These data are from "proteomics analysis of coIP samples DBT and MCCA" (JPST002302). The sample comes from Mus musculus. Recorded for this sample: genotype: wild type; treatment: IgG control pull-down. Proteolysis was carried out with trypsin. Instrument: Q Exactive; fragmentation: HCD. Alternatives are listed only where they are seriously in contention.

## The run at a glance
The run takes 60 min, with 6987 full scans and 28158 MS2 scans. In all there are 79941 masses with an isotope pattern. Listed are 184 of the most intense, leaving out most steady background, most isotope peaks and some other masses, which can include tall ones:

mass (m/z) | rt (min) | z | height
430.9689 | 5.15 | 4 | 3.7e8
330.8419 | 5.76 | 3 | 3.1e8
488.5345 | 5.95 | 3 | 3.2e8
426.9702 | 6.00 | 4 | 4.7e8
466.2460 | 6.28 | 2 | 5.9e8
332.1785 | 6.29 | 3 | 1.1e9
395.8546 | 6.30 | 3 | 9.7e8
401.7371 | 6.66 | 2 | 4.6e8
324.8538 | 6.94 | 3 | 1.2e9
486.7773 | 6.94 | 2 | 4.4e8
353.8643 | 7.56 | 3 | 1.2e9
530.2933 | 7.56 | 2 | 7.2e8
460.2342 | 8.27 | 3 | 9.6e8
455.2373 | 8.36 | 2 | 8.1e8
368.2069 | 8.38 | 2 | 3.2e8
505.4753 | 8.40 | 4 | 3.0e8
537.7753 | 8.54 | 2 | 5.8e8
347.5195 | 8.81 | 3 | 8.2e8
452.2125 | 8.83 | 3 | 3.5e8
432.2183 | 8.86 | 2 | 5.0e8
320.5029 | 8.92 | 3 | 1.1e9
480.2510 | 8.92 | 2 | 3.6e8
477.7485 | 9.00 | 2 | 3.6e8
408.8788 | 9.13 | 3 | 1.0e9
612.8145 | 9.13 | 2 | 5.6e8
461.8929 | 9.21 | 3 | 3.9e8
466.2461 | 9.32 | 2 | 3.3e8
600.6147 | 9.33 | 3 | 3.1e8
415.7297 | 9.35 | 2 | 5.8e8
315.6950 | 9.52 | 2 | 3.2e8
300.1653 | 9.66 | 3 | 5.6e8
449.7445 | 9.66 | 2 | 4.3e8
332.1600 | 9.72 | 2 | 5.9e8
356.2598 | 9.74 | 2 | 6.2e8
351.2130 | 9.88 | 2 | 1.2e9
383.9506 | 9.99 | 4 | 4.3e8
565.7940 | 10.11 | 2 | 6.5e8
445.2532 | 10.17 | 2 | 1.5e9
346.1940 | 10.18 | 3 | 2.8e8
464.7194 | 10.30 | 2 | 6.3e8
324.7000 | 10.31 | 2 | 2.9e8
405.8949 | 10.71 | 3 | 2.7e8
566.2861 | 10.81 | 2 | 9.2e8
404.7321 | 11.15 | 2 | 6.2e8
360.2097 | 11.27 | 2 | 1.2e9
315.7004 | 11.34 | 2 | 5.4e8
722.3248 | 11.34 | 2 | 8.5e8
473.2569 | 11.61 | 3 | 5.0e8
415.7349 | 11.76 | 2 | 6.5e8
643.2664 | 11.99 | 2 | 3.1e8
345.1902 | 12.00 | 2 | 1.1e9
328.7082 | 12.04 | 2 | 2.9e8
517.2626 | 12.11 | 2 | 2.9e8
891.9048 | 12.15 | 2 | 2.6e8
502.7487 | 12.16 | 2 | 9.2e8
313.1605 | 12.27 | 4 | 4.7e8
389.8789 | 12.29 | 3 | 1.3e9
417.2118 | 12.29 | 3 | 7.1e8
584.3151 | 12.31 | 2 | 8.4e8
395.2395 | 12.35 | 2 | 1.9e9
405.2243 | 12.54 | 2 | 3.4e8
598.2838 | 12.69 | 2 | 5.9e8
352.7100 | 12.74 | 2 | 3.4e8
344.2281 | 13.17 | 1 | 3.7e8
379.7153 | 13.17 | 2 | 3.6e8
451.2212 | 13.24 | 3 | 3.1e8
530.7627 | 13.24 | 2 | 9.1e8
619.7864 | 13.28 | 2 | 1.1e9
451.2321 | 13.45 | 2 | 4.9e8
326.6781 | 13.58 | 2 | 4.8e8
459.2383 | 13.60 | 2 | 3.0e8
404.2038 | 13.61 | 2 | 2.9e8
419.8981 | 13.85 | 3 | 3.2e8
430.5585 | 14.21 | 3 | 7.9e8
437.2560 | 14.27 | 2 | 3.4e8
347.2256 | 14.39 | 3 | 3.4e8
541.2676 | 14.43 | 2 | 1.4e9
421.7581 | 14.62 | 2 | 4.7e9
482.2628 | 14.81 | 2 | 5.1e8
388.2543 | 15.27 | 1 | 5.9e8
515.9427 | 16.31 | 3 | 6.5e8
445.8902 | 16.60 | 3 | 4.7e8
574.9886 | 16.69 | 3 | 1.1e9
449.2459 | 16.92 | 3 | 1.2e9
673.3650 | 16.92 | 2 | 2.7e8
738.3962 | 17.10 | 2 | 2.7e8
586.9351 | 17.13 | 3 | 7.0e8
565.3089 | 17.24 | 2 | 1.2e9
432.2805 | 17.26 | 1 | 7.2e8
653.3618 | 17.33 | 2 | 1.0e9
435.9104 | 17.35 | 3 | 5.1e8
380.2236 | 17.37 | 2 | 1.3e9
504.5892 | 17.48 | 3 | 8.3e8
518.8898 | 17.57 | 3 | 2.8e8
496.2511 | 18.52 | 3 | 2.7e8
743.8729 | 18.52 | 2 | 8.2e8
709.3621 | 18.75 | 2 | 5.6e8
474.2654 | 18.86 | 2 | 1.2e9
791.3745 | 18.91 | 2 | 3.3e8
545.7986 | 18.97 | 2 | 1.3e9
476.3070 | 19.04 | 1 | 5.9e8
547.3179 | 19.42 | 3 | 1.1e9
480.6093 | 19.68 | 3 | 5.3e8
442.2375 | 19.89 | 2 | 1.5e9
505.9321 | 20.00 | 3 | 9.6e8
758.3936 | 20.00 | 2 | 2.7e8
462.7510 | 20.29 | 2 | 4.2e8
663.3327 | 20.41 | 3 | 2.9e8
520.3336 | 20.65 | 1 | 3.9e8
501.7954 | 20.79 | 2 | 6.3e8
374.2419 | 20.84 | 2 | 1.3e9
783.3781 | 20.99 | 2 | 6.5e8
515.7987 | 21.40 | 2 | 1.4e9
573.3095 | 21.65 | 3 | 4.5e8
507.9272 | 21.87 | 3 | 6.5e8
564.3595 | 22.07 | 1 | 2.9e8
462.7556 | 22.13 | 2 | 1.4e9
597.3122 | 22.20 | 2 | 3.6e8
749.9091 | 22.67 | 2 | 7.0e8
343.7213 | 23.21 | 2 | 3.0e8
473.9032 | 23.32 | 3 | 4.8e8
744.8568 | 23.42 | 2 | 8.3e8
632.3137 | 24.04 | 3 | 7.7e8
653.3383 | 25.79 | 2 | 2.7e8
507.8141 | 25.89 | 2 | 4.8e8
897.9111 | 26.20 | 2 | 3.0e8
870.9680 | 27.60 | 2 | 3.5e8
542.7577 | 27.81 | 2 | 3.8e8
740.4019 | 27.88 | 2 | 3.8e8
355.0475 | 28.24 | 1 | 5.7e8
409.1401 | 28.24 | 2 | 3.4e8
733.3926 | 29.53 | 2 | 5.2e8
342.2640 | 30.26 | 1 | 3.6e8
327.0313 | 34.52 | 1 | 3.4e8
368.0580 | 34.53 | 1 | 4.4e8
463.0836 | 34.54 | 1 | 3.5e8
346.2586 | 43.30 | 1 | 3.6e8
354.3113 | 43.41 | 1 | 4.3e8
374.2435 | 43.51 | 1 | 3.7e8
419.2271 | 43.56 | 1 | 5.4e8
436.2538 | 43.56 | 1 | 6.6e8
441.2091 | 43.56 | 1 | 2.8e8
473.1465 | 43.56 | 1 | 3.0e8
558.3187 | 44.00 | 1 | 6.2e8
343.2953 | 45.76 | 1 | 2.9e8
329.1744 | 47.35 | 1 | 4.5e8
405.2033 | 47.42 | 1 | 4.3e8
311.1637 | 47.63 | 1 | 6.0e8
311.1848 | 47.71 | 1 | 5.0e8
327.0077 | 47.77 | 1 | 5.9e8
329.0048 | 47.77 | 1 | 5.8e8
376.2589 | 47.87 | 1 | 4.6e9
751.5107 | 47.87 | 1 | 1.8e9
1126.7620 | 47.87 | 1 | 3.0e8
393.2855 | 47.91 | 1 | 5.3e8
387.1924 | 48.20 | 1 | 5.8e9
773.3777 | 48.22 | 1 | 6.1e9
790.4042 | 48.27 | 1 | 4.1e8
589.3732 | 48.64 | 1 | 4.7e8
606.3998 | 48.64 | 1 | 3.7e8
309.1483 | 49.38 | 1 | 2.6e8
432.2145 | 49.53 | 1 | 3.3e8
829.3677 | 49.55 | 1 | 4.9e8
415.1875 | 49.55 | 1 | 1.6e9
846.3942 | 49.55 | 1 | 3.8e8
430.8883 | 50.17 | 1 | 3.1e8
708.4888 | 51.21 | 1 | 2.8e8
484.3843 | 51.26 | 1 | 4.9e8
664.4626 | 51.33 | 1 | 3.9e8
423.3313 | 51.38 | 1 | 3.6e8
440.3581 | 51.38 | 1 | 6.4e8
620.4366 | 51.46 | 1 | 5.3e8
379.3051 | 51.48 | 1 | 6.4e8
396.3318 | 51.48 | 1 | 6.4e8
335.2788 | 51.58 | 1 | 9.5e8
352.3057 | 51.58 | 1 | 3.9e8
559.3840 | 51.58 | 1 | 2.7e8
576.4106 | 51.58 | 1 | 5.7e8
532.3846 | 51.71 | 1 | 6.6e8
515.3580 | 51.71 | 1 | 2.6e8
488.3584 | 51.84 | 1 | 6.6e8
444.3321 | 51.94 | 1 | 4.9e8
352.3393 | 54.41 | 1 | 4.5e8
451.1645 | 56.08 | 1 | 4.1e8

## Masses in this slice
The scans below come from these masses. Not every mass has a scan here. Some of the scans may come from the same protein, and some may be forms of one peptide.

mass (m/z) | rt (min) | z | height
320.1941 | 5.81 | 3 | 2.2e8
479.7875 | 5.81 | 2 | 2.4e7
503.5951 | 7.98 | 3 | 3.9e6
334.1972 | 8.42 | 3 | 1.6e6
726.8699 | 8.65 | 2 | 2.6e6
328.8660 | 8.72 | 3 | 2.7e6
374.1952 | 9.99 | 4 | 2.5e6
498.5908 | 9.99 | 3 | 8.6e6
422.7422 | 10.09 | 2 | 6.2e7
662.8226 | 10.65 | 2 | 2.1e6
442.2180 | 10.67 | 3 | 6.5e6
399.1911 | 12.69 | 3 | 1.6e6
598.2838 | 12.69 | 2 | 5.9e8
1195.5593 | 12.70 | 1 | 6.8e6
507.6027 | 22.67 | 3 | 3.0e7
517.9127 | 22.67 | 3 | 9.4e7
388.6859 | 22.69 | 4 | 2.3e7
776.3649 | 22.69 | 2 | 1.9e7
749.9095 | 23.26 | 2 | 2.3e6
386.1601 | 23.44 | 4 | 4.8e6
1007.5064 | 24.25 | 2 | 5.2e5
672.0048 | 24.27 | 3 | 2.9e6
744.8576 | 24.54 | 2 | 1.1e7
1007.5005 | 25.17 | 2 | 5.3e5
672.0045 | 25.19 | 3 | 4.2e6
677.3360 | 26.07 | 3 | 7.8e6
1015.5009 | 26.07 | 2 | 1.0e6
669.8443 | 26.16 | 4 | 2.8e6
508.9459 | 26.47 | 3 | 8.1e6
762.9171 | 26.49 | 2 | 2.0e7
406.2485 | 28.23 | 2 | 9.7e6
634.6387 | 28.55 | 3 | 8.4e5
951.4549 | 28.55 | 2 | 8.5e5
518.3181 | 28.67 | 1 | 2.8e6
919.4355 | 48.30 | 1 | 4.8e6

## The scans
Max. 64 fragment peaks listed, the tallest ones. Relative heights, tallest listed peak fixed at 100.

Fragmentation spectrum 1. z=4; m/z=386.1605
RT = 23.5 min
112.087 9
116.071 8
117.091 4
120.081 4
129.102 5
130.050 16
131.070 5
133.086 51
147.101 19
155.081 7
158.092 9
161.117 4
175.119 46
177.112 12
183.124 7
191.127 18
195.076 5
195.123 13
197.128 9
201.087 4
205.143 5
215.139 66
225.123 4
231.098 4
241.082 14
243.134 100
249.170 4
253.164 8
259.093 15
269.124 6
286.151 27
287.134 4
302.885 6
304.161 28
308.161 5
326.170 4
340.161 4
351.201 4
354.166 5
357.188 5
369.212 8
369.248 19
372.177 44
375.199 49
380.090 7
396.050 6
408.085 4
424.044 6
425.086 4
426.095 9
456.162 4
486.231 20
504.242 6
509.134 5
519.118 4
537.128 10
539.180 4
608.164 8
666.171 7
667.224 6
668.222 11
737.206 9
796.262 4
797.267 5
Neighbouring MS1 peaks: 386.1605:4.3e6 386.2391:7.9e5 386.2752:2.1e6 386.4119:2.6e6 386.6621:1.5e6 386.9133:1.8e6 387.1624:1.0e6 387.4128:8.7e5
Fragment assignments:
y1 175.119
y2 304.161
y3 375.199
y4 504.242
b2 243.134
b3 372.177
b6 796.262
y1-NH3 158.092
y2-H2O 286.151
y2-NH3 287.134
y3-H2O 357.188
y4-H2O 486.231
b2-H2O 225.123
b3-H2O 354.166
a2 215.139
int. EA 201.087
int. EE-CO 231.098
int. EE-H2O 241.082
int. EE 259.093
int. ELE[Cation:Fe] 425.086
Imm-R-NH3 112.087
Leading candidate: IEELEEEIEAER, carrying an iron(III) ion in place of three protons (+52.911 Da) at an undetermined site (weak); alternatively IEELEEELEAER with an iron(III) ion in place of three protons (+52.911 Da) (unlocalised) (weak)
From: Myosin-6 (Myh6, Q02566) (or a close relative)

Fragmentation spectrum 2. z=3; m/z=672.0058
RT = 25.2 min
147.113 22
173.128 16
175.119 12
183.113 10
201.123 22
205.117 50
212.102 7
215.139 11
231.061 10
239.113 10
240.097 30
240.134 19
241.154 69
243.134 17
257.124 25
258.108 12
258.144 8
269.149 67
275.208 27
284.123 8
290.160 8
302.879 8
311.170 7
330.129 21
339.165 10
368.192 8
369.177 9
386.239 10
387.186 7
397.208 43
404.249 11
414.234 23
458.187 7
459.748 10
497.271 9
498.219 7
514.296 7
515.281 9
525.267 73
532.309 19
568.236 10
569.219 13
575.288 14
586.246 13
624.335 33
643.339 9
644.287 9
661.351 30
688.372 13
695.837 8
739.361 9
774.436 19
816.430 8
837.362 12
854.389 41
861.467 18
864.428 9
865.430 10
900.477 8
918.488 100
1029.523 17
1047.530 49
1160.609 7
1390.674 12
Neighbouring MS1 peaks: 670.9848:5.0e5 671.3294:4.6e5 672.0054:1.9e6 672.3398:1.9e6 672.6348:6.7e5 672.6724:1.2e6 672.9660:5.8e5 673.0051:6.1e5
Fragment assignments:
y1 147.113
y2 275.208
y3 404.249
y4 532.309
y5 661.351
y6 774.436
y7 861.467
y8 918.488
y8^2 459.748
y9 1047.530
y10 1160.609
y12 1390.674
y12^2 695.837
b2 269.149
b3 397.208
b4 525.267
b5 624.335
b6 739.361
b7 854.389
y3-H2O 386.239
y4-H2O 514.296
y4-NH3 515.281
y4-NH3^2 258.144
y5-H2O 643.339
y8-H2O 900.477
y9-H2O 1029.523
y15-H2O^2 864.428
b7-NH3 837.362
a2 241.154
a4 497.271
int. SL-CO 173.128
int. SL-H2O 183.113
int. SL 201.123
int. LE-CO 215.139
int. DD 231.061
int. EQ-H2O 240.097
int. LE 243.134
int. QQ 257.124
int. EQ 258.108
int. VDD 330.129
int. LEGS 387.186
int. QVDD 458.187
Leading candidate: [Delta:H(2)C(2)]-LEQQVDDLEGSLEQEKK (strong)
From: Myosin-6 (Myh6, Q02566) (or a close relative)

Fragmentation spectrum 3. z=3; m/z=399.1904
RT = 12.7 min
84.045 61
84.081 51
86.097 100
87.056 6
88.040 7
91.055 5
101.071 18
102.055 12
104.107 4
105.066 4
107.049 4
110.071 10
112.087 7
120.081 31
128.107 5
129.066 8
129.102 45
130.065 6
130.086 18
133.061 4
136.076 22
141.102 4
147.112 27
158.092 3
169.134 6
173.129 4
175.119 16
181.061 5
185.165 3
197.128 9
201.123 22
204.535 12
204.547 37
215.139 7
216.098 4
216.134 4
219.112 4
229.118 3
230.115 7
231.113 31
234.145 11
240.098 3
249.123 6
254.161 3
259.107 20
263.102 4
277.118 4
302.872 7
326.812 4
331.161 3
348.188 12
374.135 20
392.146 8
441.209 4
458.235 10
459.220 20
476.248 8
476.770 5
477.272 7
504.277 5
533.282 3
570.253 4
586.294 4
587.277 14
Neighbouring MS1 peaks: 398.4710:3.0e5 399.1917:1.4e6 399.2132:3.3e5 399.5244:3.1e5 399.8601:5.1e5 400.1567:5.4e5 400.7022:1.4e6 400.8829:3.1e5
Fragment assignments:
y1 147.112
y2 234.145
y3 348.188
y4 476.248
b2 277.118
b3 392.146
y1-H2O 129.102
y1-NH3 130.086
y2-H2O 216.134
y3-NH3 331.161
y4-H2O 458.235
y4-NH3 459.220
y4-NH3^2 230.115
y5-H2O 586.294
y5-NH3 587.277
b2-H2O 259.107
b3-H2O 374.135
a1 102.055
a2 249.123
int. IS-CO 173.129
int. IS 201.123
int. SQ 216.098
int. DI 229.118
int. FD 263.102
Imm-E-H2O 84.045
Imm-K-NH3 84.081
Imm-L/I 86.097
Imm-N 87.056
Imm-D 88.040
Imm-Q 101.071
Imm-F 120.081
Leading candidate: EFDISQQNSK (very strong)
From: Myosin-6 (Myh6, Q02566)

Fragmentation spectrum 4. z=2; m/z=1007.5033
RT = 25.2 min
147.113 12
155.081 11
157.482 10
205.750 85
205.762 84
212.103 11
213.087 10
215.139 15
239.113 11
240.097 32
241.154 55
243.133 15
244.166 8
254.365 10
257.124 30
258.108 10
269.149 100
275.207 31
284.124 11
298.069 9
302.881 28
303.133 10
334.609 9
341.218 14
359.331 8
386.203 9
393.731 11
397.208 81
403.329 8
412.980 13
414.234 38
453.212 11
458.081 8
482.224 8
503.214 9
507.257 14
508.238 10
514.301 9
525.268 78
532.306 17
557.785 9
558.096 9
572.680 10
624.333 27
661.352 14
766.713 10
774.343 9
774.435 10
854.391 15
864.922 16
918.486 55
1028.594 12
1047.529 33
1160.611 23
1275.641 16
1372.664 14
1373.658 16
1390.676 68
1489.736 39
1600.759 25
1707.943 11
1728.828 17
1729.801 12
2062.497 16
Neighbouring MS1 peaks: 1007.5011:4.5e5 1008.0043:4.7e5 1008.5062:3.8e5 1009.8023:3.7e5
The same neutral mass as scan 2, at another charge and at about the same time. Shared peaks include that scan's y2, y4, y5, y6, y8, y9, y10 and y12.
Fragment assignments:
y1 147.113
y2 275.207
y4 532.306
y5 661.352
y6 774.435
y8 918.486
y9 1047.529
y10 1160.611
y11 1275.641
y12 1390.676
y13 1489.736
b2 269.149
b3 397.208
b4 525.268
b5 624.333
b7 854.391
y4-H2O 514.301
y12-H2O 1372.664
y14-NH3 1600.759
y15-NH3 1728.828
y15-NH3^2 864.922
b4-H2O 507.257
b4-NH3 508.238
a2 241.154
int. LE-CO 215.139
int. EQ-H2O 240.097
int. LE 243.133
int. QQ 257.124
int. EQ 258.108
int. QEK 386.203
y12-H2O 13C 1373.658
Leading candidate: [Delta:H(2)C(2)]-LEQQVDDLEGSLEQEKK (strong)
From: Myosin-6 (Myh6, Q02566) (or a close relative)

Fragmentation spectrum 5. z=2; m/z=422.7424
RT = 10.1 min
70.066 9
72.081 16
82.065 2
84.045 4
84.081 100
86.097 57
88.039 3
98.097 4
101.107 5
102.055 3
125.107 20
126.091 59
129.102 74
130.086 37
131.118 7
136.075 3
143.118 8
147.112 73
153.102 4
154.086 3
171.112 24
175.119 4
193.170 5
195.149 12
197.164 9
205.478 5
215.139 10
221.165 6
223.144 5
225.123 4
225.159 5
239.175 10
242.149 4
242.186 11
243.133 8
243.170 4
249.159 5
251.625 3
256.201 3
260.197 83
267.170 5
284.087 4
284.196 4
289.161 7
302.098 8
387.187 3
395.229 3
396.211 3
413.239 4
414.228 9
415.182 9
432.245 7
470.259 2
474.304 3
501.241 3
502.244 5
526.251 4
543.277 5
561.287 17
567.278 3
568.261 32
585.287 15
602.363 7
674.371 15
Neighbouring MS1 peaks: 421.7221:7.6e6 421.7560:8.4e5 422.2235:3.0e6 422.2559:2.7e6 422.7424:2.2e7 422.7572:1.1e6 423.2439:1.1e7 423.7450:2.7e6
Fragment assignments:
y1 147.112
y2 260.197
y4 432.245
y5 561.287
y6 674.371
b1 171.112
b2 284.196
b3 413.239
b4 470.259
b5 585.287
y1-H2O 129.102
y1-NH3 130.086
y2-H2O 242.186
y2-NH3 243.170
y5-H2O 543.277
b2-NH3 267.170
b3-H2O 395.229
b3-NH3 396.211
b5-H2O 567.278
b5-NH3 568.261
a1 143.118
a2 256.201
prec-NH3^2 414.228
int. LE-CO 215.139
int. LE-H2O 225.123
int. LE 243.133
int. EGD-H2O 284.087
int. EGD 302.098
int. LEGD 415.182
Imm-E-H2O 84.045
Imm-K-NH3 84.081
Imm-L/I 86.097
Imm-D 88.039
Imm-K 101.107
Imm-E 102.055
Leading candidate: [Acetyl]-KLEGDLK (strong)
From: Myosin-6 (Myh6, Q02566) (or a close relative)

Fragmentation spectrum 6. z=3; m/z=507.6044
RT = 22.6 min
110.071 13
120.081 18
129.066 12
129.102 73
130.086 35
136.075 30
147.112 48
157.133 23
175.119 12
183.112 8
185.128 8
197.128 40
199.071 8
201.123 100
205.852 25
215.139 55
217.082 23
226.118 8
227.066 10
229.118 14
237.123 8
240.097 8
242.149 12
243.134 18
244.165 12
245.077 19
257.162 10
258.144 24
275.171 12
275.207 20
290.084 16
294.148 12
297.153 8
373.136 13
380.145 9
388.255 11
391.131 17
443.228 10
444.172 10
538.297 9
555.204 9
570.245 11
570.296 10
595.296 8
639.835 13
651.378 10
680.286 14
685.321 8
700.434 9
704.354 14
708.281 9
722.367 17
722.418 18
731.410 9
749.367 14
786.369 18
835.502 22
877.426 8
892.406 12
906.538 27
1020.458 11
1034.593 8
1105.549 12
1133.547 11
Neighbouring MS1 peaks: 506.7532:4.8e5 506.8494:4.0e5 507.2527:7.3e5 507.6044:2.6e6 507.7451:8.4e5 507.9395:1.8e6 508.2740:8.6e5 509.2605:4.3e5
Fragment assignments: -
Leading candidate: unidentified

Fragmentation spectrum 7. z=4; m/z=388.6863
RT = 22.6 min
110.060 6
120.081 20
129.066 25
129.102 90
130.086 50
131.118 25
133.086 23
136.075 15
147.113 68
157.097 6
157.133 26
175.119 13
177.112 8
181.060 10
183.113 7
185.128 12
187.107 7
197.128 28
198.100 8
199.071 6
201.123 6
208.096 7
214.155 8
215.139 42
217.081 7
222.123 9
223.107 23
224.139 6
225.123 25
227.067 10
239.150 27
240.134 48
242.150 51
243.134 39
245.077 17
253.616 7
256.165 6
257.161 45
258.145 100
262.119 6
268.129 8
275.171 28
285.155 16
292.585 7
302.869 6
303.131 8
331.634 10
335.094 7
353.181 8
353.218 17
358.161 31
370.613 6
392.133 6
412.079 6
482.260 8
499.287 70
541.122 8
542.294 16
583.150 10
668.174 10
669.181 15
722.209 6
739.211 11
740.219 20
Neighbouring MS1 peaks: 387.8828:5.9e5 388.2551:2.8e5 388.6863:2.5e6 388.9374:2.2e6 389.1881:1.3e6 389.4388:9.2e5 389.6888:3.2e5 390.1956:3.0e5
Fragment assignments:
y1 147.113
y2 275.171
b2 243.134
b3 358.161
b5 668.174
b6 739.211
y1-H2O 129.102
y1-NH3 130.086
y2-H2O 257.161
y2-NH3 258.145
y4-NH3 499.287
b2-H2O 225.123
a2 215.139
int. ALA 256.165
Leading candidate: IEDEQALALQLQK + an iron(III) ion in place of three protons (+52.911 Da) (site open) (strong)
From: Myosin-6 (Myh6, Q02566)

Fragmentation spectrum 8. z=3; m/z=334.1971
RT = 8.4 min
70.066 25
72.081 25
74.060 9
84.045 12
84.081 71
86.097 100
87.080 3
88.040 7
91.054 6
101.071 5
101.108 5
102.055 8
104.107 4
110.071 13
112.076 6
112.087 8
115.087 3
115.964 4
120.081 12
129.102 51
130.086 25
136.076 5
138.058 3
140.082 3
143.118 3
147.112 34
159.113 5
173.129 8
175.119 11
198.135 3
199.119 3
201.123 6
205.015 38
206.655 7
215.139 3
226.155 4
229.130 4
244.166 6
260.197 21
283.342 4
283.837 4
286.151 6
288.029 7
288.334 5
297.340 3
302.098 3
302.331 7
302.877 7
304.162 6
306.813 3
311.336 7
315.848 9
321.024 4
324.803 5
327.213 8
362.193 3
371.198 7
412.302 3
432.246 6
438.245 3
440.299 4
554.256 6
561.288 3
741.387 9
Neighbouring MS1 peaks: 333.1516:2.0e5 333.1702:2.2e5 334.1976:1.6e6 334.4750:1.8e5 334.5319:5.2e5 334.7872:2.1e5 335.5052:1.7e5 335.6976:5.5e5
Relative to scan 5, this peptide measures about 156.10 Da heavier. Recurring here: that scan's y1, y2, y4 and y5. Shifted by that mass: that scan's b1 to 327.213 (b2 here), b2 to 440.299 (b3 here), b5 to 741.387 (b6 here).
Fragment assignments:
y1 147.112
y1^2 74.060
y2 260.197
y4 432.246
y5 561.288
b1 199.119
b2 327.213
b3 440.299
b6 741.387
b6^2 371.198
y1-H2O 129.102
y1-NH3 130.086
b6-H2O^2 362.193
a3 412.302
int. EGD 302.098
Imm-E-H2O 84.045
Imm-K-NH3 84.081
Imm-L/I 86.097
Imm-D 88.040
Imm-K 101.108
Imm-E 102.055
Imm-R-NH3 112.087
Leading candidate: [Acetyl]-RKLEGDLK (moderate)
From: Myosin-6 (Myh6, Q02566) (or a close relative), if the peptide is right

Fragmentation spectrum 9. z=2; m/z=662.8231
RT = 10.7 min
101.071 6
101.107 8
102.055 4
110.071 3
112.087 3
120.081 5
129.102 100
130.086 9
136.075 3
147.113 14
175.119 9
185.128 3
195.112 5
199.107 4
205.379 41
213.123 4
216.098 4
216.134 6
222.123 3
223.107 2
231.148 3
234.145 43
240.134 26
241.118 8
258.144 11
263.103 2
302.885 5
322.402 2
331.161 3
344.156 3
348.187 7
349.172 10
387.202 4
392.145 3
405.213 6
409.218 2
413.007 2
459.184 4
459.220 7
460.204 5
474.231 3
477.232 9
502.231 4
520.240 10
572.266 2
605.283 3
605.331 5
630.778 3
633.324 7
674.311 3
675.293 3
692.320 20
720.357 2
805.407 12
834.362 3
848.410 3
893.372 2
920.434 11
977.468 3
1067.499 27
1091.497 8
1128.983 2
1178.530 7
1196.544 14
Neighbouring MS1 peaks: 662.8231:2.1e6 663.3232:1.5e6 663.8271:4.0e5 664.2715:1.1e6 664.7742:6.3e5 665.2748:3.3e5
Fragment assignments:
y1 147.113
y2 234.145
y3 349.172
y4 477.232
y5 605.283
y6 692.320
y7 805.407
y8 920.434
y9 1067.499
y10 1196.544
b2 258.144
b3 405.213
b4 520.240
b5 633.324
b6 720.357
b7 848.410
b9 1091.497
b10 1178.530
y1-H2O 129.102
y1-NH3 130.086
y2-H2O 216.134
y3-H2O 331.161
y4-H2O 459.220
y4-NH3 460.204
y6-H2O 674.311
y6-NH3 675.293
b2-H2O 240.134
b2-NH3 241.118
b3-H2O 387.202
b4-H2O 502.231
a1 101.107
a5 605.331
int. SQ 216.098
int. FD 263.103
int. SQQ 344.156
int. EFD 392.145
int. SQQN[Deamidated] 459.184
Imm-Q 101.071
Imm-E 102.055
Imm-F 120.081
Leading candidate: KEFDISQQN[Deamidated]SK (strong); alternatively KEFDISQQ[Deamidated]NSK (very weak)
From: Myosin-6 (Myh6, Q02566)

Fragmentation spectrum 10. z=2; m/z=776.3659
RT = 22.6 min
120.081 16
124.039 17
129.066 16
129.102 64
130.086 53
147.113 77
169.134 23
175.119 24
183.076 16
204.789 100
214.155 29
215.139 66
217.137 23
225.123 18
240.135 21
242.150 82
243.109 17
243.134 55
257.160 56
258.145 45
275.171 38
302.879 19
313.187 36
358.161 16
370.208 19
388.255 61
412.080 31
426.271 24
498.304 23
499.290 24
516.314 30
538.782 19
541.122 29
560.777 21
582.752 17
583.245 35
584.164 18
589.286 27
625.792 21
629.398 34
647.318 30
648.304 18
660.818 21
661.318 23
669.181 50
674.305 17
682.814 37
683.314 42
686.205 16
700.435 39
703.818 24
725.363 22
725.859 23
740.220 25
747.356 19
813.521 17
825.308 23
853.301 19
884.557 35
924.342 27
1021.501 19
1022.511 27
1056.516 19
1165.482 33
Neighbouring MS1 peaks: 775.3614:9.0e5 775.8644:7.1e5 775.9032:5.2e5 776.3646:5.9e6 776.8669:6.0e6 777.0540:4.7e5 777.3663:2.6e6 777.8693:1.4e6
Same neutral mass as scan 7, at another charge and at about the same time. The peaks in common include scan 7's b2, b3, y1 and y2.
Fragment assignments:
y1 147.113
y2 275.171
y3 388.255
y4 516.314
y5 629.398
y6 700.435
y7 813.521
y8 884.557
b2 243.134
b3 358.161
y1-H2O 129.102
y1-NH3 130.086
y2-H2O 257.160
y2-NH3 258.145
y4-H2O 498.304
y4-NH3 499.290
b2-H2O 225.123
a2 215.139
int. QAL 313.187
int. QLQ 370.208
int. LALQ 426.271
Leading candidate: IEDEQALALQLQK plus an iron(III) ion in place of three protons (+52.911 Da), site not determined (strong)
From: Myosin-6 (Myh6, Q02566)

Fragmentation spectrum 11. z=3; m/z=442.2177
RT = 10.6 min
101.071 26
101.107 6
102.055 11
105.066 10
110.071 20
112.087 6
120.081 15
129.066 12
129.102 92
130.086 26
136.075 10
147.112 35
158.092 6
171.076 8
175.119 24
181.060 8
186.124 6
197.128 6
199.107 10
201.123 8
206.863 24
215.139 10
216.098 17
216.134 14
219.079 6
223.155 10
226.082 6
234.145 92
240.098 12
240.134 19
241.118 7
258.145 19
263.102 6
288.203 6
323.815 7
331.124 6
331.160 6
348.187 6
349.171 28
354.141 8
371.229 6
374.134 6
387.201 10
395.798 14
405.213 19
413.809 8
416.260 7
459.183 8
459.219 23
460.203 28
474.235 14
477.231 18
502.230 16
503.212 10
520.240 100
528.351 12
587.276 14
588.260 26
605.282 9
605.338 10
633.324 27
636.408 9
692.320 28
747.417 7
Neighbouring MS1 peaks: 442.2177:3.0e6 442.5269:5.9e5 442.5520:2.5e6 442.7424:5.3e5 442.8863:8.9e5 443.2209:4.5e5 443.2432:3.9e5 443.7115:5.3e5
Same neutral mass as scan 9, in a different charge state and at about the same time. Recurring here: scan 9's b3, b4, b5, y1, y2, y3, y4 and y6.
Fragment assignments:
y1 147.112
y2 234.145
y3 349.171
y4 477.231
y6 692.320
b2 258.145
b3 405.213
b4 520.240
b5 633.324
y1-H2O 129.102
y1-NH3 130.086
y2-H2O 216.134
y3-H2O 331.160
y4-H2O 459.219
y4-NH3 460.203
y5-H2O 587.276
y5-NH3 588.260
b2-H2O 240.134
b2-NH3 241.118
b3-H2O 387.201
b4-H2O 502.230
b4-NH3 503.212
a1 101.107
int. IS 201.123
int. SQ 216.098
int. FD 263.102
int. QN[Deamidated]S 331.124
int. SQQN[Deamidated] 459.183
Imm-Q 101.071
Imm-E 102.055
Imm-F 120.081
Leading candidate: KEFDISQQN[Deamidated]SK (strong); alternatively KEFDISQQ[Deamidated]NSK (very weak)
From: Myosin-6 (Myh6, Q02566)

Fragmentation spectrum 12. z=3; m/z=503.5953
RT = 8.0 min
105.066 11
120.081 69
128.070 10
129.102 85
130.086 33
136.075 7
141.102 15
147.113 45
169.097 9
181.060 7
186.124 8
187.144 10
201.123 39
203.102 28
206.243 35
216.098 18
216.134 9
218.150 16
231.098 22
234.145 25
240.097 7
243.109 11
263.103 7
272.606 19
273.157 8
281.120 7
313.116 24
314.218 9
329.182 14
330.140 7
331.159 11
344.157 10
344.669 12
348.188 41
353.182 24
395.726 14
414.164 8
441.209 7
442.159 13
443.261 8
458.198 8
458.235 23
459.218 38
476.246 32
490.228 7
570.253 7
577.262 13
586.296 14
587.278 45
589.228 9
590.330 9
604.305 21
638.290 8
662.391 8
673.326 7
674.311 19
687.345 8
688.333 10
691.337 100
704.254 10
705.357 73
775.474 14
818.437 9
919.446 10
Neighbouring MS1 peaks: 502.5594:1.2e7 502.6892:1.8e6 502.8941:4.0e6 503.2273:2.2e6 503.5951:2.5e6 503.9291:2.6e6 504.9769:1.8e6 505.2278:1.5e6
Relative to scan 3, this peptide measures about 313.21 Da heavier. The peaks in common include scan 3's y1, y2, y3 and y4. Shifted by that mass: that scan's b2 to 590.330 (b4 here), b3 to 705.357 (b5 here).
Fragment assignments:
y1 147.113
y2 234.145
y3 348.188
y4 476.246
y5 604.305
y6 691.337
y8 919.446
b2 314.218
b3 443.261
b4 590.330
b5 705.357
b5^2 353.182
b6 818.437
y1-H2O 129.102
y1-NH3 130.086
y2-H2O 216.134
y3-NH3 331.159
y4-H2O 458.235
y4-NH3 459.218
y5-H2O 586.296
y5-NH3 587.278
y6-H2O 673.326
y6-NH3 674.311
b5-H2O 687.345
b5-NH3 688.333
b5-NH3^2 344.669
int. IS 201.123
int. SQ 216.098
int. QN 243.109
int. FD 263.103
int. ISQ 329.182
int. QNS 330.140
int. SQQ 344.157
int. SQQN 458.198
Imm-F 120.081
Leading candidate: K[Carbamidomethyl]KEFDISQQNSK (moderate); alternatively KK[Carbamidomethyl]EFDISQQNSK (very weak)
From: Myosin-6 (Myh6, Q02566), if the peptide is right

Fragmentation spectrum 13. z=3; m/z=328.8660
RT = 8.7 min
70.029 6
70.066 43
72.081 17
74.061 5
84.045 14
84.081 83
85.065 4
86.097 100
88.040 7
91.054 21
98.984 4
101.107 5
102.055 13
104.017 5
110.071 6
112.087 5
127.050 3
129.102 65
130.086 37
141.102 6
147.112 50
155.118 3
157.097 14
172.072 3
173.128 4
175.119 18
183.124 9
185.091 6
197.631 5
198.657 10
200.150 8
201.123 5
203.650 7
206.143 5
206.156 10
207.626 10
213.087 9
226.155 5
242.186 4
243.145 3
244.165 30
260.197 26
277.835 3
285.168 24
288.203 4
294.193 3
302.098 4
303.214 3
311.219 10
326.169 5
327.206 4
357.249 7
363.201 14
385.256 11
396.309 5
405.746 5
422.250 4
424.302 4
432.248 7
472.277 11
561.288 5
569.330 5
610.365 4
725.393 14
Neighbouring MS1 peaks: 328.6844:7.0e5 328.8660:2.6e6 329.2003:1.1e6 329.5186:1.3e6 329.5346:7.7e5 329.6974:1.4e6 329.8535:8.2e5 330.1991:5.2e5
Compared with scan 5, this peptide measures about 140.11 Da heavier. Shared peaks include that scan's y1, y2, y4 and y5. Shifted by that mass: scan 5's b1 to 311.219 (b2 here), b2 to 424.302 (b3 here), b4 to 610.365 (b5 here), b5 to 725.393 (b6 here).
Fragment assignments:
y1 147.112
y1^2 74.061
y2 260.197
y4 432.248
y5 561.288
b1 183.124
b2 311.219
b3 424.302
b5 610.365
b6 725.393
b6^2 363.201
y1-H2O 129.102
y1-NH3 130.086
y2-H2O 242.186
b2-NH3 294.193
b3-H2O^2 203.650
a3 396.309
int. EGD 302.098
Imm-E-H2O 84.045
Imm-K-NH3 84.081
Imm-L/I 86.097
Imm-D 88.040
Imm-K 101.107
Imm-E 102.055
Imm-R-NH3 112.087
Leading candidate: [Delta:H(2)C(2)]-RKLEGDLK (moderate)
From: Myosin-6 (Myh6, Q02566) (or a close relative), if the peptide is right

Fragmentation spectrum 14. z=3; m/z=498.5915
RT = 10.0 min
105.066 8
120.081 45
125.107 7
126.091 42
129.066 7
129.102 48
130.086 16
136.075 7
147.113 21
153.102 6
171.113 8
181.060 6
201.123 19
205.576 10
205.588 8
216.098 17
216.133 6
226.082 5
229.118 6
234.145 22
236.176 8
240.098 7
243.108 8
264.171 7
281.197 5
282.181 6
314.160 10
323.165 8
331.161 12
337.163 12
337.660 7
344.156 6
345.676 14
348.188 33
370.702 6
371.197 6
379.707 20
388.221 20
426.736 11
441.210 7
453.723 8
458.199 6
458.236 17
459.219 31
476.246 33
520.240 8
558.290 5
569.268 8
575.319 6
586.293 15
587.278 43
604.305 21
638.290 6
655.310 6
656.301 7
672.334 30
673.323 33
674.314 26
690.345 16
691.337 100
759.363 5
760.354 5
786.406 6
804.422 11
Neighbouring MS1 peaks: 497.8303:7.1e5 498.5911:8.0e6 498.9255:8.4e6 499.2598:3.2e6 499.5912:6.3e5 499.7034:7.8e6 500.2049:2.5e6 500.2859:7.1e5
Relative to scan 3, this peptide measures about 298.20 Da heavier. Shared peaks include that scan's y1, y2, y3 and y4. Shifted by that mass: scan 3's b2 to 575.319 (b4 here), b3 to 690.345 (b5 here).
Fragment assignments:
y1 147.113
y2 234.145
y3 348.188
y4 476.246
y5 604.305
y6 691.337
y7 804.422
b1 171.113
b4 575.319
b5 690.345
b5^2 345.676
y1-H2O 129.102
y1-NH3 130.086
y2-H2O 216.133
y3-NH3 331.161
y4-H2O 458.236
y4-NH3 459.219
y5-H2O 586.293
y5-NH3 587.278
y6-NH3 674.314
y6-NH3^2 337.660
b2-H2O 281.197
b2-NH3 282.181
b4-NH3 558.290
b5-H2O 672.334
b5-NH3 673.323
b5-NH3^2 337.163
b6-NH3 786.406
int. IS 201.123
int. SQ 216.098
int. DI 229.118
int. QN 243.108
int. SQQ 344.156
int. SQQN 458.199
int. KEFD 520.240
Imm-F 120.081
Leading candidate: [Acetyl]-KKEFDISQQNSK (strong)
From: Myosin-6 (Myh6, Q02566)

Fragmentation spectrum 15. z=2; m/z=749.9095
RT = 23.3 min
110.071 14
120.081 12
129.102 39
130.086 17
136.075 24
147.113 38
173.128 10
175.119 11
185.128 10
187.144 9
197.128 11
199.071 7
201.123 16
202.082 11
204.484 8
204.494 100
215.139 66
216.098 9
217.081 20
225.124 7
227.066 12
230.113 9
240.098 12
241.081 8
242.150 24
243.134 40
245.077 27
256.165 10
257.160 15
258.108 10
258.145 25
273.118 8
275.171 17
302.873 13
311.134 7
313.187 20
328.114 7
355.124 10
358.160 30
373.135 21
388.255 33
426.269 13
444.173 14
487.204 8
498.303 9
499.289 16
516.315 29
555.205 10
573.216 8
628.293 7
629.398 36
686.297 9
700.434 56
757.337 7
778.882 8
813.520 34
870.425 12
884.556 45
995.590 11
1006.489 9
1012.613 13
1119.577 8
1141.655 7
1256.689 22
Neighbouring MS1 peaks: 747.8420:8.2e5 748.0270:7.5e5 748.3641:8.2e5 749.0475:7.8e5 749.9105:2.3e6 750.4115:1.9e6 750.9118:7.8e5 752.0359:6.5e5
Against scan 7, the neutral mass is about 52.91 Da lighter. Recurring here: scan 7's b2, b3, y1 and y2. Shifted by that mass: scan 7's b6 to 686.297.
Fragment assignments:
y1 147.113
y2 275.171
y3 388.255
y4 516.315
y5 629.398
y6 700.434
y7 813.520
y8 884.556
y9 1012.613
y10 1141.655
y11 1256.689
b2 243.134
b3 358.160
b4 487.204
b6 686.297
b8 870.425
y1-H2O 129.102
y1-NH3 130.086
y2-H2O 257.160
y2-NH3 258.145
y4-H2O 498.303
y4-NH3 499.289
y9-NH3 995.590
b2-H2O 225.124
a2 215.139
int. AL 185.128
int. ED-CO 217.081
int. ED-H2O 227.066
int. EQ-CO 230.113
int. EQ-H2O 240.098
int. LQ 242.150
int. ED 245.077
int. ALA 256.165
int. EQ 258.108
int. QAL 313.187
int. DEQ-H2O 355.124
int. DEQ 373.135
int. LALQ 426.269
int. DEQA 444.173
Leading candidate: IEDEQALALQLQK (very strong)
From: Myosin-6 (Myh6, Q02566)

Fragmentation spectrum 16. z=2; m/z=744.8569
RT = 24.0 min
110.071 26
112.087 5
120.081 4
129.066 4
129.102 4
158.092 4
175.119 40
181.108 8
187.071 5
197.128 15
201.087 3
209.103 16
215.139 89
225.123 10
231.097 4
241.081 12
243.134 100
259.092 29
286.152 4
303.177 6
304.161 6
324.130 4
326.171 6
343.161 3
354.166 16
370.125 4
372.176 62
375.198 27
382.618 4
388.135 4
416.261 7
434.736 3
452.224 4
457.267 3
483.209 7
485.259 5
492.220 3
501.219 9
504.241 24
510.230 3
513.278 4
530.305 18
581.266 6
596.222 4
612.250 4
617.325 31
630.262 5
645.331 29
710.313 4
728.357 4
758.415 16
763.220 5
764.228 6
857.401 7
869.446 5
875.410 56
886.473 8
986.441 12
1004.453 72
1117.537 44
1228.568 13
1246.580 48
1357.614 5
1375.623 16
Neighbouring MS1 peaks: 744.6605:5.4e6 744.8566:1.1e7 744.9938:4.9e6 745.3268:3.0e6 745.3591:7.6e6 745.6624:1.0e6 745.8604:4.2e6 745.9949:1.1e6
Fragment assignments:
y1 175.119
y2 304.161
y3 375.198
y4 504.241
y5 617.325
y7 875.410
y8 1004.453
y9 1117.537
y10 1246.580
y11 1375.623
b2 243.134
b3 372.176
b4 485.259
y1-NH3 158.092
y2-H2O 286.152
y6-H2O 728.357
y7-H2O 857.401
y8-H2O 986.441
y10-H2O 1228.568
y11-H2O 1357.614
b2-H2O 225.123
b3-H2O 354.166
a2 215.139
a4 457.267
int. EA 201.087
int. EE-CO 231.097
int. EE-H2O 241.081
int. EE 259.092
int. EEE-H2O 370.125
int. EEE 388.135
int. EELE 501.219
Imm-R-NH3 112.087
Leading candidate: IEELEEEIEAER (weak); alternatively IEELEEELEAER (weak)
From: Myosin-6 (Myh6, Q02566) (or a close relative)

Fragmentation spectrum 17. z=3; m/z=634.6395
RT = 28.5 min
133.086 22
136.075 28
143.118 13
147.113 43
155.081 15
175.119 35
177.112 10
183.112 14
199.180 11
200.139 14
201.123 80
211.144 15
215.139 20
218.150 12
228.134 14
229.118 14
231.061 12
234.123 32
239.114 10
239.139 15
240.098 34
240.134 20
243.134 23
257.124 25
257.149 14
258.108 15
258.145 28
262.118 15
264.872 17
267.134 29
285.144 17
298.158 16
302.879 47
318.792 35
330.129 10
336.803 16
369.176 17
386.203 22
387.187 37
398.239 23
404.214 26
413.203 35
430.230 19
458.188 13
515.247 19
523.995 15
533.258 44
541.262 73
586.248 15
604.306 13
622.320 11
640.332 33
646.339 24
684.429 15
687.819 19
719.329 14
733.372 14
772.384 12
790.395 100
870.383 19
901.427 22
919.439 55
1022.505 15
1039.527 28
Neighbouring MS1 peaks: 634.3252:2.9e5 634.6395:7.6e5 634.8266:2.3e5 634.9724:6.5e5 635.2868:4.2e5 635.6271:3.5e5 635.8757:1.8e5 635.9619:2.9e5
Fragment assignments:
y1 147.113
y3 404.214
y4 533.258
y4^2 267.134
y5 646.339
y6 733.372
y7 790.395
y8 919.439
b2 285.144
b3 413.203
b4 541.262
b5 640.332
b7 870.383
y2-H2O 258.145
y3-H2O 386.203
y3-NH3 387.187
y4-H2O 515.247
y7-H2O 772.384
y8-H2O 901.427
b5-H2O 622.320
a2 257.149
int. SL-H2O 183.112
int. QV-CO 200.139
int. SL 201.123
int. LE-CO 215.139
int. QV 228.134
int. DL 229.118
int. DD 231.061
int. EQ-H2O 240.098
int. LE 243.134
int. QQ 257.124
int. EQ 258.108
int. VDD 330.129
int. QVDD 458.188
Leading candidate: [Acetyl]-LEQQVDDLEGSLEQEK (strong)
From: Myosin-6 (Myh6, Q02566) (or a close relative)

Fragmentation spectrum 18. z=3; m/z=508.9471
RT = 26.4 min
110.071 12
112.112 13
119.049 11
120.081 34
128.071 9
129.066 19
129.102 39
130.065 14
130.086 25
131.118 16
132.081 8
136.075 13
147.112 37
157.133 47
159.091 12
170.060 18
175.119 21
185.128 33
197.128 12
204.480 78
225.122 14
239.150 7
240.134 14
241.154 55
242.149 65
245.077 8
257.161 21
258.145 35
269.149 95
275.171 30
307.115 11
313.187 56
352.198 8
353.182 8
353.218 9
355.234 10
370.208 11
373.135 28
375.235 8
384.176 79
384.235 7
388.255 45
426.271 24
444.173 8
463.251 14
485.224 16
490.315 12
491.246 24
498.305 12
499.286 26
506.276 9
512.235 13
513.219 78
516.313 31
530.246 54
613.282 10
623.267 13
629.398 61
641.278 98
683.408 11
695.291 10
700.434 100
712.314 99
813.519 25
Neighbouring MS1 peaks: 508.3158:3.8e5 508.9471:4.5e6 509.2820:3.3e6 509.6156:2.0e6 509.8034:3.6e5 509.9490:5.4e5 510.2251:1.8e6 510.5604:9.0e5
Against scan 15, this peptide measures about 26.02 Da heavier. Recurring here: scan 15's y1, y2, y3, y4, y5, y6 and y7. Shifted by that mass: that scan's b2 to 269.149, b3 to 384.176, b4 to 513.219, b6 to 712.314.
Fragment assignments:
y1 147.112
y2 275.171
y3 388.255
y4 516.313
y5 629.398
y6 700.434
y7 813.519
b2 269.149
b3 384.176
b4 513.219
b5 641.278
b6 712.314
y1-H2O 129.102
y1-NH3 130.086
y2-H2O 257.161
y2-NH3 258.145
y4-H2O 498.305
y4-NH3 499.286
y6-NH3 683.408
b5-H2O 623.267
b6-NH3 695.291
a1 112.112
a2 241.154
a4 485.224
a5 613.282
int. AL-CO 157.133
int. AL 185.128
int. LQ 242.149
int. ED 245.077
int. QAL 313.187
int. LQL 355.234
int. QLQ 370.208
int. DEQ 373.135
int. LALQ 426.271
int. DEQA 444.173
Leading candidate: [Delta:H(2)C(2)]-IEDEQALALQLQK (strong)
From: Myosin-6 (Myh6, Q02566)

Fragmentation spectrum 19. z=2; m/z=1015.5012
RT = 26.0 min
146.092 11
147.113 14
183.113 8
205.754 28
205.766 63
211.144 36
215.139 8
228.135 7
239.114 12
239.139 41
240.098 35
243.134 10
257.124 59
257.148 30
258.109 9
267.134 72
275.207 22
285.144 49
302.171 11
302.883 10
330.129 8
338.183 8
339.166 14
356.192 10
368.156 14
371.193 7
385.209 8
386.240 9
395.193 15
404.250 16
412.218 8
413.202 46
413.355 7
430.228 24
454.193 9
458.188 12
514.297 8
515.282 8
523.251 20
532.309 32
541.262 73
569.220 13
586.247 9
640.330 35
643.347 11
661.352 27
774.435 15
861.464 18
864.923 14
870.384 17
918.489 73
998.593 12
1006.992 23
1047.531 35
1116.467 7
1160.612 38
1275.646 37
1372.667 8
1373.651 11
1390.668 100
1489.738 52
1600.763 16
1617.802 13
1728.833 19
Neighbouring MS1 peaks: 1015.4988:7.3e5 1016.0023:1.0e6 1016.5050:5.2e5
Relative to scan 17, this peptide measures about 128.09 Da heavier. The peaks in common include scan 17's b2, b3, b4, b5, b7 and y1. Shifted by that mass: scan 17's y3 to 532.309 (y4 here), y4 to 661.352 (y5 here), y5 to 774.435 (y6 here), y6 to 861.464 (y7 here), y7 to 918.489 (y8 here).
Fragment assignments:
y1 147.113
y2 275.207
y3 404.250
y4 532.309
y5 661.352
y6 774.435
y7 861.464
y8 918.489
y9 1047.531
y10 1160.612
y11 1275.646
y12 1390.668
y13 1489.738
y14 1617.802
b2 285.144
b3 413.202
b4 541.262
b5 640.330
b7 870.384
y3-H2O 386.240
y4-H2O 514.297
y4-NH3 515.282
y5-H2O 643.347
y12-H2O 1372.667
y12-NH3 1373.651
y14-NH3 1600.763
y15-NH3 1728.833
y15-NH3^2 864.923
b2-H2O 267.134
b3-H2O 395.193
b4-H2O 523.251
a2 257.148
a3 385.209
prec-NH3^2 1006.992
int. LE-CO 215.139
int. QV 228.135
int. EQ-H2O 240.098
int. LE 243.134
int. QQ 257.124
int. EQ 258.109
int. VDD 330.129
int. QQV 356.192
int. LEQ 371.193
int. QVDD 458.188
Leading candidate: [Acetyl]-LEQQVDDLEGSLEQEKK (strong)
From: Myosin-6 (Myh6, Q02566) (or a close relative)

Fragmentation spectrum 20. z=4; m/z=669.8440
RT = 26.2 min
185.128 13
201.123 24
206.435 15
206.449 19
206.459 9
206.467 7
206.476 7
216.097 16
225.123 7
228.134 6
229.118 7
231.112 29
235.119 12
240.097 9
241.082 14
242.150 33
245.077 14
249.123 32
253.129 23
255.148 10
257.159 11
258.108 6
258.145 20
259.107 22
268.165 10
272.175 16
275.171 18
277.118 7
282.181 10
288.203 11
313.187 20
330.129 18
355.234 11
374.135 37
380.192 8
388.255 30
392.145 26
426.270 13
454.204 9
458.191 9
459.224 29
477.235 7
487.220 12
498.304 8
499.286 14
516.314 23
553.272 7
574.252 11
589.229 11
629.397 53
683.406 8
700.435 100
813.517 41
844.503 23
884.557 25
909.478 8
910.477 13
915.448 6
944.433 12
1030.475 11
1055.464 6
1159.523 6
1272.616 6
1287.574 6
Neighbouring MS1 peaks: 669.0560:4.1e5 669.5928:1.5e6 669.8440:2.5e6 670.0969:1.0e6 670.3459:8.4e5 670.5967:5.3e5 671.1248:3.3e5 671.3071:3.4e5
Fragment assignments:
y2 275.171
y3 388.255
y4 516.314
y5 629.397
y6 700.435
y7 813.517
y8 884.557
b2 277.118
b3 392.145
y2-H2O 257.159
y2-NH3 258.145
y4-H2O 498.304
y4-NH3 499.286
y6-NH3 683.406
b2-H2O 259.107
b3-H2O 374.135
b4-H2O 487.220
b5-H2O 574.252
b11-H2O 1272.616
a2 249.123
int. AL 185.128
int. IS 201.123
int. SQ 216.097
int. DI 229.118
int. EQ-H2O 240.097
int. LQ 242.150
int. ED 245.077
int. EQ 258.108
int. QAL 313.187
int. LQL 355.234
int. LALQ 426.270
Leading candidate: EFDISQQNSKIEDEQALALQLQK via the M+1 peak (strong)
From: Myosin-6 (Myh6, Q02566)

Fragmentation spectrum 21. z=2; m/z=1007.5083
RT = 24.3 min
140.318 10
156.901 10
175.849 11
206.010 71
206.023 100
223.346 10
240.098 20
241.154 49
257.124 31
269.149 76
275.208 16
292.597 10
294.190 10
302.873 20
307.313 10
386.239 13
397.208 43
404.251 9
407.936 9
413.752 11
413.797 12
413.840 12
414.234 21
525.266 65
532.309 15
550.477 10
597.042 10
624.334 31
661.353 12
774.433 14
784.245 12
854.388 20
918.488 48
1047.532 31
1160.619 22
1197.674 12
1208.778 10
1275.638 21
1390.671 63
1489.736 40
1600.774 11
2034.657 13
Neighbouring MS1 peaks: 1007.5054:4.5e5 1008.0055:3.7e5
Same neutral mass as scan 2, at another charge. The peaks in common include scan 2's y3, y4, y5, y6, y8, y9, y10 and y12.
Fragment assignments:
y2 275.208
y3 404.251
y4 532.309
y5 661.353
y6 774.433
y8 918.488
y9 1047.532
y10 1160.619
y11 1275.638
y12 1390.671
y13 1489.736
b2 269.149
b3 397.208
b4 525.266
b5 624.334
b7 854.388
y3-H2O 386.239
y14-NH3 1600.774
a2 241.154
int. QQ 257.124
Leading candidate: [Delta:H(2)C(2)]-LEQQVDDLEGSLEQEKK (strong)
From: Myosin-6 (Myh6, Q02566) (or a close relative)

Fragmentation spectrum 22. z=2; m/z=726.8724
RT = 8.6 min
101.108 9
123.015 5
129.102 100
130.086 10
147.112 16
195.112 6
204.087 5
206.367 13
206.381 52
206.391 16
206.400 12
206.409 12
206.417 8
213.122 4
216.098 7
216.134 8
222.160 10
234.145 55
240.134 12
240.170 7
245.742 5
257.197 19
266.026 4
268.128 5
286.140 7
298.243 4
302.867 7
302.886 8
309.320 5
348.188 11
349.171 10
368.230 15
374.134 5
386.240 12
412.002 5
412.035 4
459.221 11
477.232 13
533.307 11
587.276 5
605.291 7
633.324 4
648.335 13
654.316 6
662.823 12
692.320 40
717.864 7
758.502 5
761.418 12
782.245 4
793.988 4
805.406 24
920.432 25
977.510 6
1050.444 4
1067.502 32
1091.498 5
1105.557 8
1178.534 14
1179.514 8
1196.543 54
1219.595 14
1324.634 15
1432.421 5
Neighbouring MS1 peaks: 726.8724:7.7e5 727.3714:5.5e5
Relative to scan 9, this peptide measures about 128.10 Da heavier. Shared peaks include scan 9's y3, y4, y5, y6, y7, y8, y9 and y10. Shifted by that mass: that scan's b2 to 386.240 (b3 here), b3 to 533.307 (b4 here), b4 to 648.335 (b5 here), b5 to 761.418 (b6 here), b9 to 1219.595 (b10 here).
Fragment assignments:
y1 147.112
y2 234.145
y3 349.171
y4 477.232
y5 605.291
y6 692.320
y7 805.406
y8 920.432
y9 1067.502
y10 1196.543
y11 1324.634
y11^2 662.823
b2 257.197
b3 386.240
b4 533.307
b5 648.335
b6 761.418
b10 1219.595
y1-H2O 129.102
y1-NH3 130.086
y2-H2O 216.134
y4-H2O 459.221
y5-H2O 587.276
y10-H2O 1178.534
y10-NH3 1179.514
y11-NH3^2 654.316
b2-NH3 240.170
b3-H2O 368.230
a1 101.108
prec-H2O^2 717.864
int. SQ 216.098
Leading candidate: KKEFDISQQN[Deamidated]SK (moderate); alternatively KKEFDISQQ[Deamidated]NSK (very weak); alternatively KKEFDISQ[Deamidated]QNSK (very weak)
From: Myosin-6 (Myh6, Q02566)

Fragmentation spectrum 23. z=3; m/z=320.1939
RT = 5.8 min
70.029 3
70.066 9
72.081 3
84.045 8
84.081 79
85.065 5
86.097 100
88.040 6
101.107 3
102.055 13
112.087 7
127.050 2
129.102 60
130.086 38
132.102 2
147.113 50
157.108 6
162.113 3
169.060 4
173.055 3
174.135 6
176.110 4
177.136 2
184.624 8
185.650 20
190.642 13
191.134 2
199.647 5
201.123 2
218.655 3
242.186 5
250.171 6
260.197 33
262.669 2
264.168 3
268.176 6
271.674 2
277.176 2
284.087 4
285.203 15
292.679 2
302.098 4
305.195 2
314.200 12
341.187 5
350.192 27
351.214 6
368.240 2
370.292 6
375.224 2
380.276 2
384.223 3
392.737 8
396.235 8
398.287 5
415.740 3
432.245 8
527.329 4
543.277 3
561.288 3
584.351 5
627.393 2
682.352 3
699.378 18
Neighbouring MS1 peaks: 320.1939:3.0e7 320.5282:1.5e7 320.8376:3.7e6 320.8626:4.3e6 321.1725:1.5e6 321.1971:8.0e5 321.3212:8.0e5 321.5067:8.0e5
Compared with scan 5, this peptide measures about 114.09 Da heavier. Recurring here: scan 5's y1, y2, y4 and y5. Moved by the same mass: that scan's b1 to 285.203 (b2 here), b2 to 398.287 (b3 here), b3 to 527.329 (b4 here), b4 to 584.351 (b5 here), b5 to 699.378 (b6 here).
Fragment assignments:
y1 147.113
y2 260.197
y3 375.224
y4 432.245
y5 561.288
b2 285.203
b3 398.287
b3^2 199.647
b4 527.329
b4^2 264.168
b5 584.351
b5^2 292.679
b6 699.378
b6^2 350.192
y1-H2O 129.102
y1-NH3 130.086
y2-H2O 242.186
y5-H2O 543.277
b2-NH3 268.176
b3-H2O 380.276
b3-H2O^2 190.642
b3-NH3^2 191.134
b6-NH3 682.352
b6-H2O^2 341.187
a3 370.292
int. GD 173.055
int. EGD-H2O 284.087
int. EGD 302.098
Imm-E-H2O 84.045
Imm-K-NH3 84.081
Imm-L/I 86.097
Imm-D 88.040
Imm-K 101.107
Imm-E 102.055
Imm-R-NH3 112.087
Leading candidate: RKLEGDLK (very strong)
From: Myosin-6 (Myh6, Q02566) (or a close relative)

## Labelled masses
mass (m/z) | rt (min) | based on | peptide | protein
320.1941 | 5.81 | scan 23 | RKLEGDLK | Myh6 (or a close relative)
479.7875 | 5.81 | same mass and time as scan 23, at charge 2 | RKLEGDLK | Myh6 (or a close relative)
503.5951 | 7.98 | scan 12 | K[Carbamidomethyl]KEFDISQQNSK (uncertain) | Myh6, if the peptide is right
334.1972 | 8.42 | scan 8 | [Acetyl]-RKLEGDLK (uncertain) | Myh6 (or a close relative), if the peptide is right
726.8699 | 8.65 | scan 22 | KKEFDISQQN[Deamidated]SK (site uncertain) | Myh6
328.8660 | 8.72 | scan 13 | [Delta:H(2)C(2)]-RKLEGDLK (uncertain) | Myh6 (or a close relative), if the peptide is right
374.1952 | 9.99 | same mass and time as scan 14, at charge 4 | [Acetyl]-KKEFDISQQNSK | Myh6
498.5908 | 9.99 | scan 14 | [Acetyl]-KKEFDISQQNSK | Myh6
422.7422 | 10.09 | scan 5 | [Acetyl]-KLEGDLK | Myh6 (or a close relative)
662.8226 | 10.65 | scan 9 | KEFDISQQN[Deamidated]SK (site uncertain) | Myh6
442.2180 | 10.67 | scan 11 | KEFDISQQN[Deamidated]SK (site uncertain) | Myh6
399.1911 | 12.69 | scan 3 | EFDISQQNSK | Myh6
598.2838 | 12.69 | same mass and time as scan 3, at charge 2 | EFDISQQNSK | Myh6
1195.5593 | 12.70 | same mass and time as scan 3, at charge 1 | EFDISQQNSK | Myh6
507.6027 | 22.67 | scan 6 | unlabelled | -
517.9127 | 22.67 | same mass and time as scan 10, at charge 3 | IEDEQALALQLQK + an iron(III) ion in place of three protons (+52.911 Da) (site open) | Myh6
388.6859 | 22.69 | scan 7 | IEDEQALALQLQK plus an iron(III) ion in place of three protons (+52.911 Da), site not determined | Myh6
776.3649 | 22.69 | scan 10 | IEDEQALALQLQK with an iron(III) ion in place of three protons (+52.911 Da) (unlocalised) | Myh6
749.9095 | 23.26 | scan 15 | IEDEQALALQLQK | Myh6
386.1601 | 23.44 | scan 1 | IEELEEEIEAER plus an iron(III) ion in place of three protons (+52.911 Da), site not determined (I or L uncertain) | Myh6 (or a close relative)
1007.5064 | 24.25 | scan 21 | [Delta:H(2)C(2)]-LEQQVDDLEGSLEQEKK | Myh6 (or a close relative)
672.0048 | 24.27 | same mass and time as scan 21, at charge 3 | [Delta:H(2)C(2)]-LEQQVDDLEGSLEQEKK | Myh6 (or a close relative)
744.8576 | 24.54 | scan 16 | IEELEEEIEAER (I or L uncertain) | Myh6 (or a close relative)
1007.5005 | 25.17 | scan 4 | [Delta:H(2)C(2)]-LEQQVDDLEGSLEQEKK | Myh6 (or a close relative)
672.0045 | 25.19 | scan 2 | [Delta:H(2)C(2)]-LEQQVDDLEGSLEQEKK | Myh6 (or a close relative)
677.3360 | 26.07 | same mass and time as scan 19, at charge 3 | [Acetyl]-LEQQVDDLEGSLEQEKK | Myh6 (or a close relative)
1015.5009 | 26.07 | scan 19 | [Acetyl]-LEQQVDDLEGSLEQEKK | Myh6 (or a close relative)
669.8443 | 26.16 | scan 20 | EFDISQQNSKIEDEQALALQLQK via the M+1 peak | Myh6
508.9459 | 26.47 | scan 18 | [Delta:H(2)C(2)]-IEDEQALALQLQK | Myh6
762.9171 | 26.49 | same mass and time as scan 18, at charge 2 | [Delta:H(2)C(2)]-IEDEQALALQLQK | Myh6
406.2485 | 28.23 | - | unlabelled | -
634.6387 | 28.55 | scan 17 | [Acetyl]-LEQQVDDLEGSLEQEK | Myh6 (or a close relative)
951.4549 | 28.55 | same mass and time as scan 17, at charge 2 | [Acetyl]-LEQQVDDLEGSLEQEK | Myh6 (or a close relative)
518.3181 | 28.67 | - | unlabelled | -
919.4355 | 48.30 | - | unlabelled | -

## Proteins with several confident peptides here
- Scans 1, 2, 3, 4, 5, 7, 9, 10, 11, 14, 15, 16, 17, 18, 19, 20, 21, 22 and 23: 10 peptides of Myosin-6 (Myh6, Q02566). These scans cover residues 1029-1045, 1055-1062, 1084-1108 and 1117-1128 of its 1938 residues. 5 of the peptides could also come from a close relative. Scans 8, 12 and 13 may belong here too.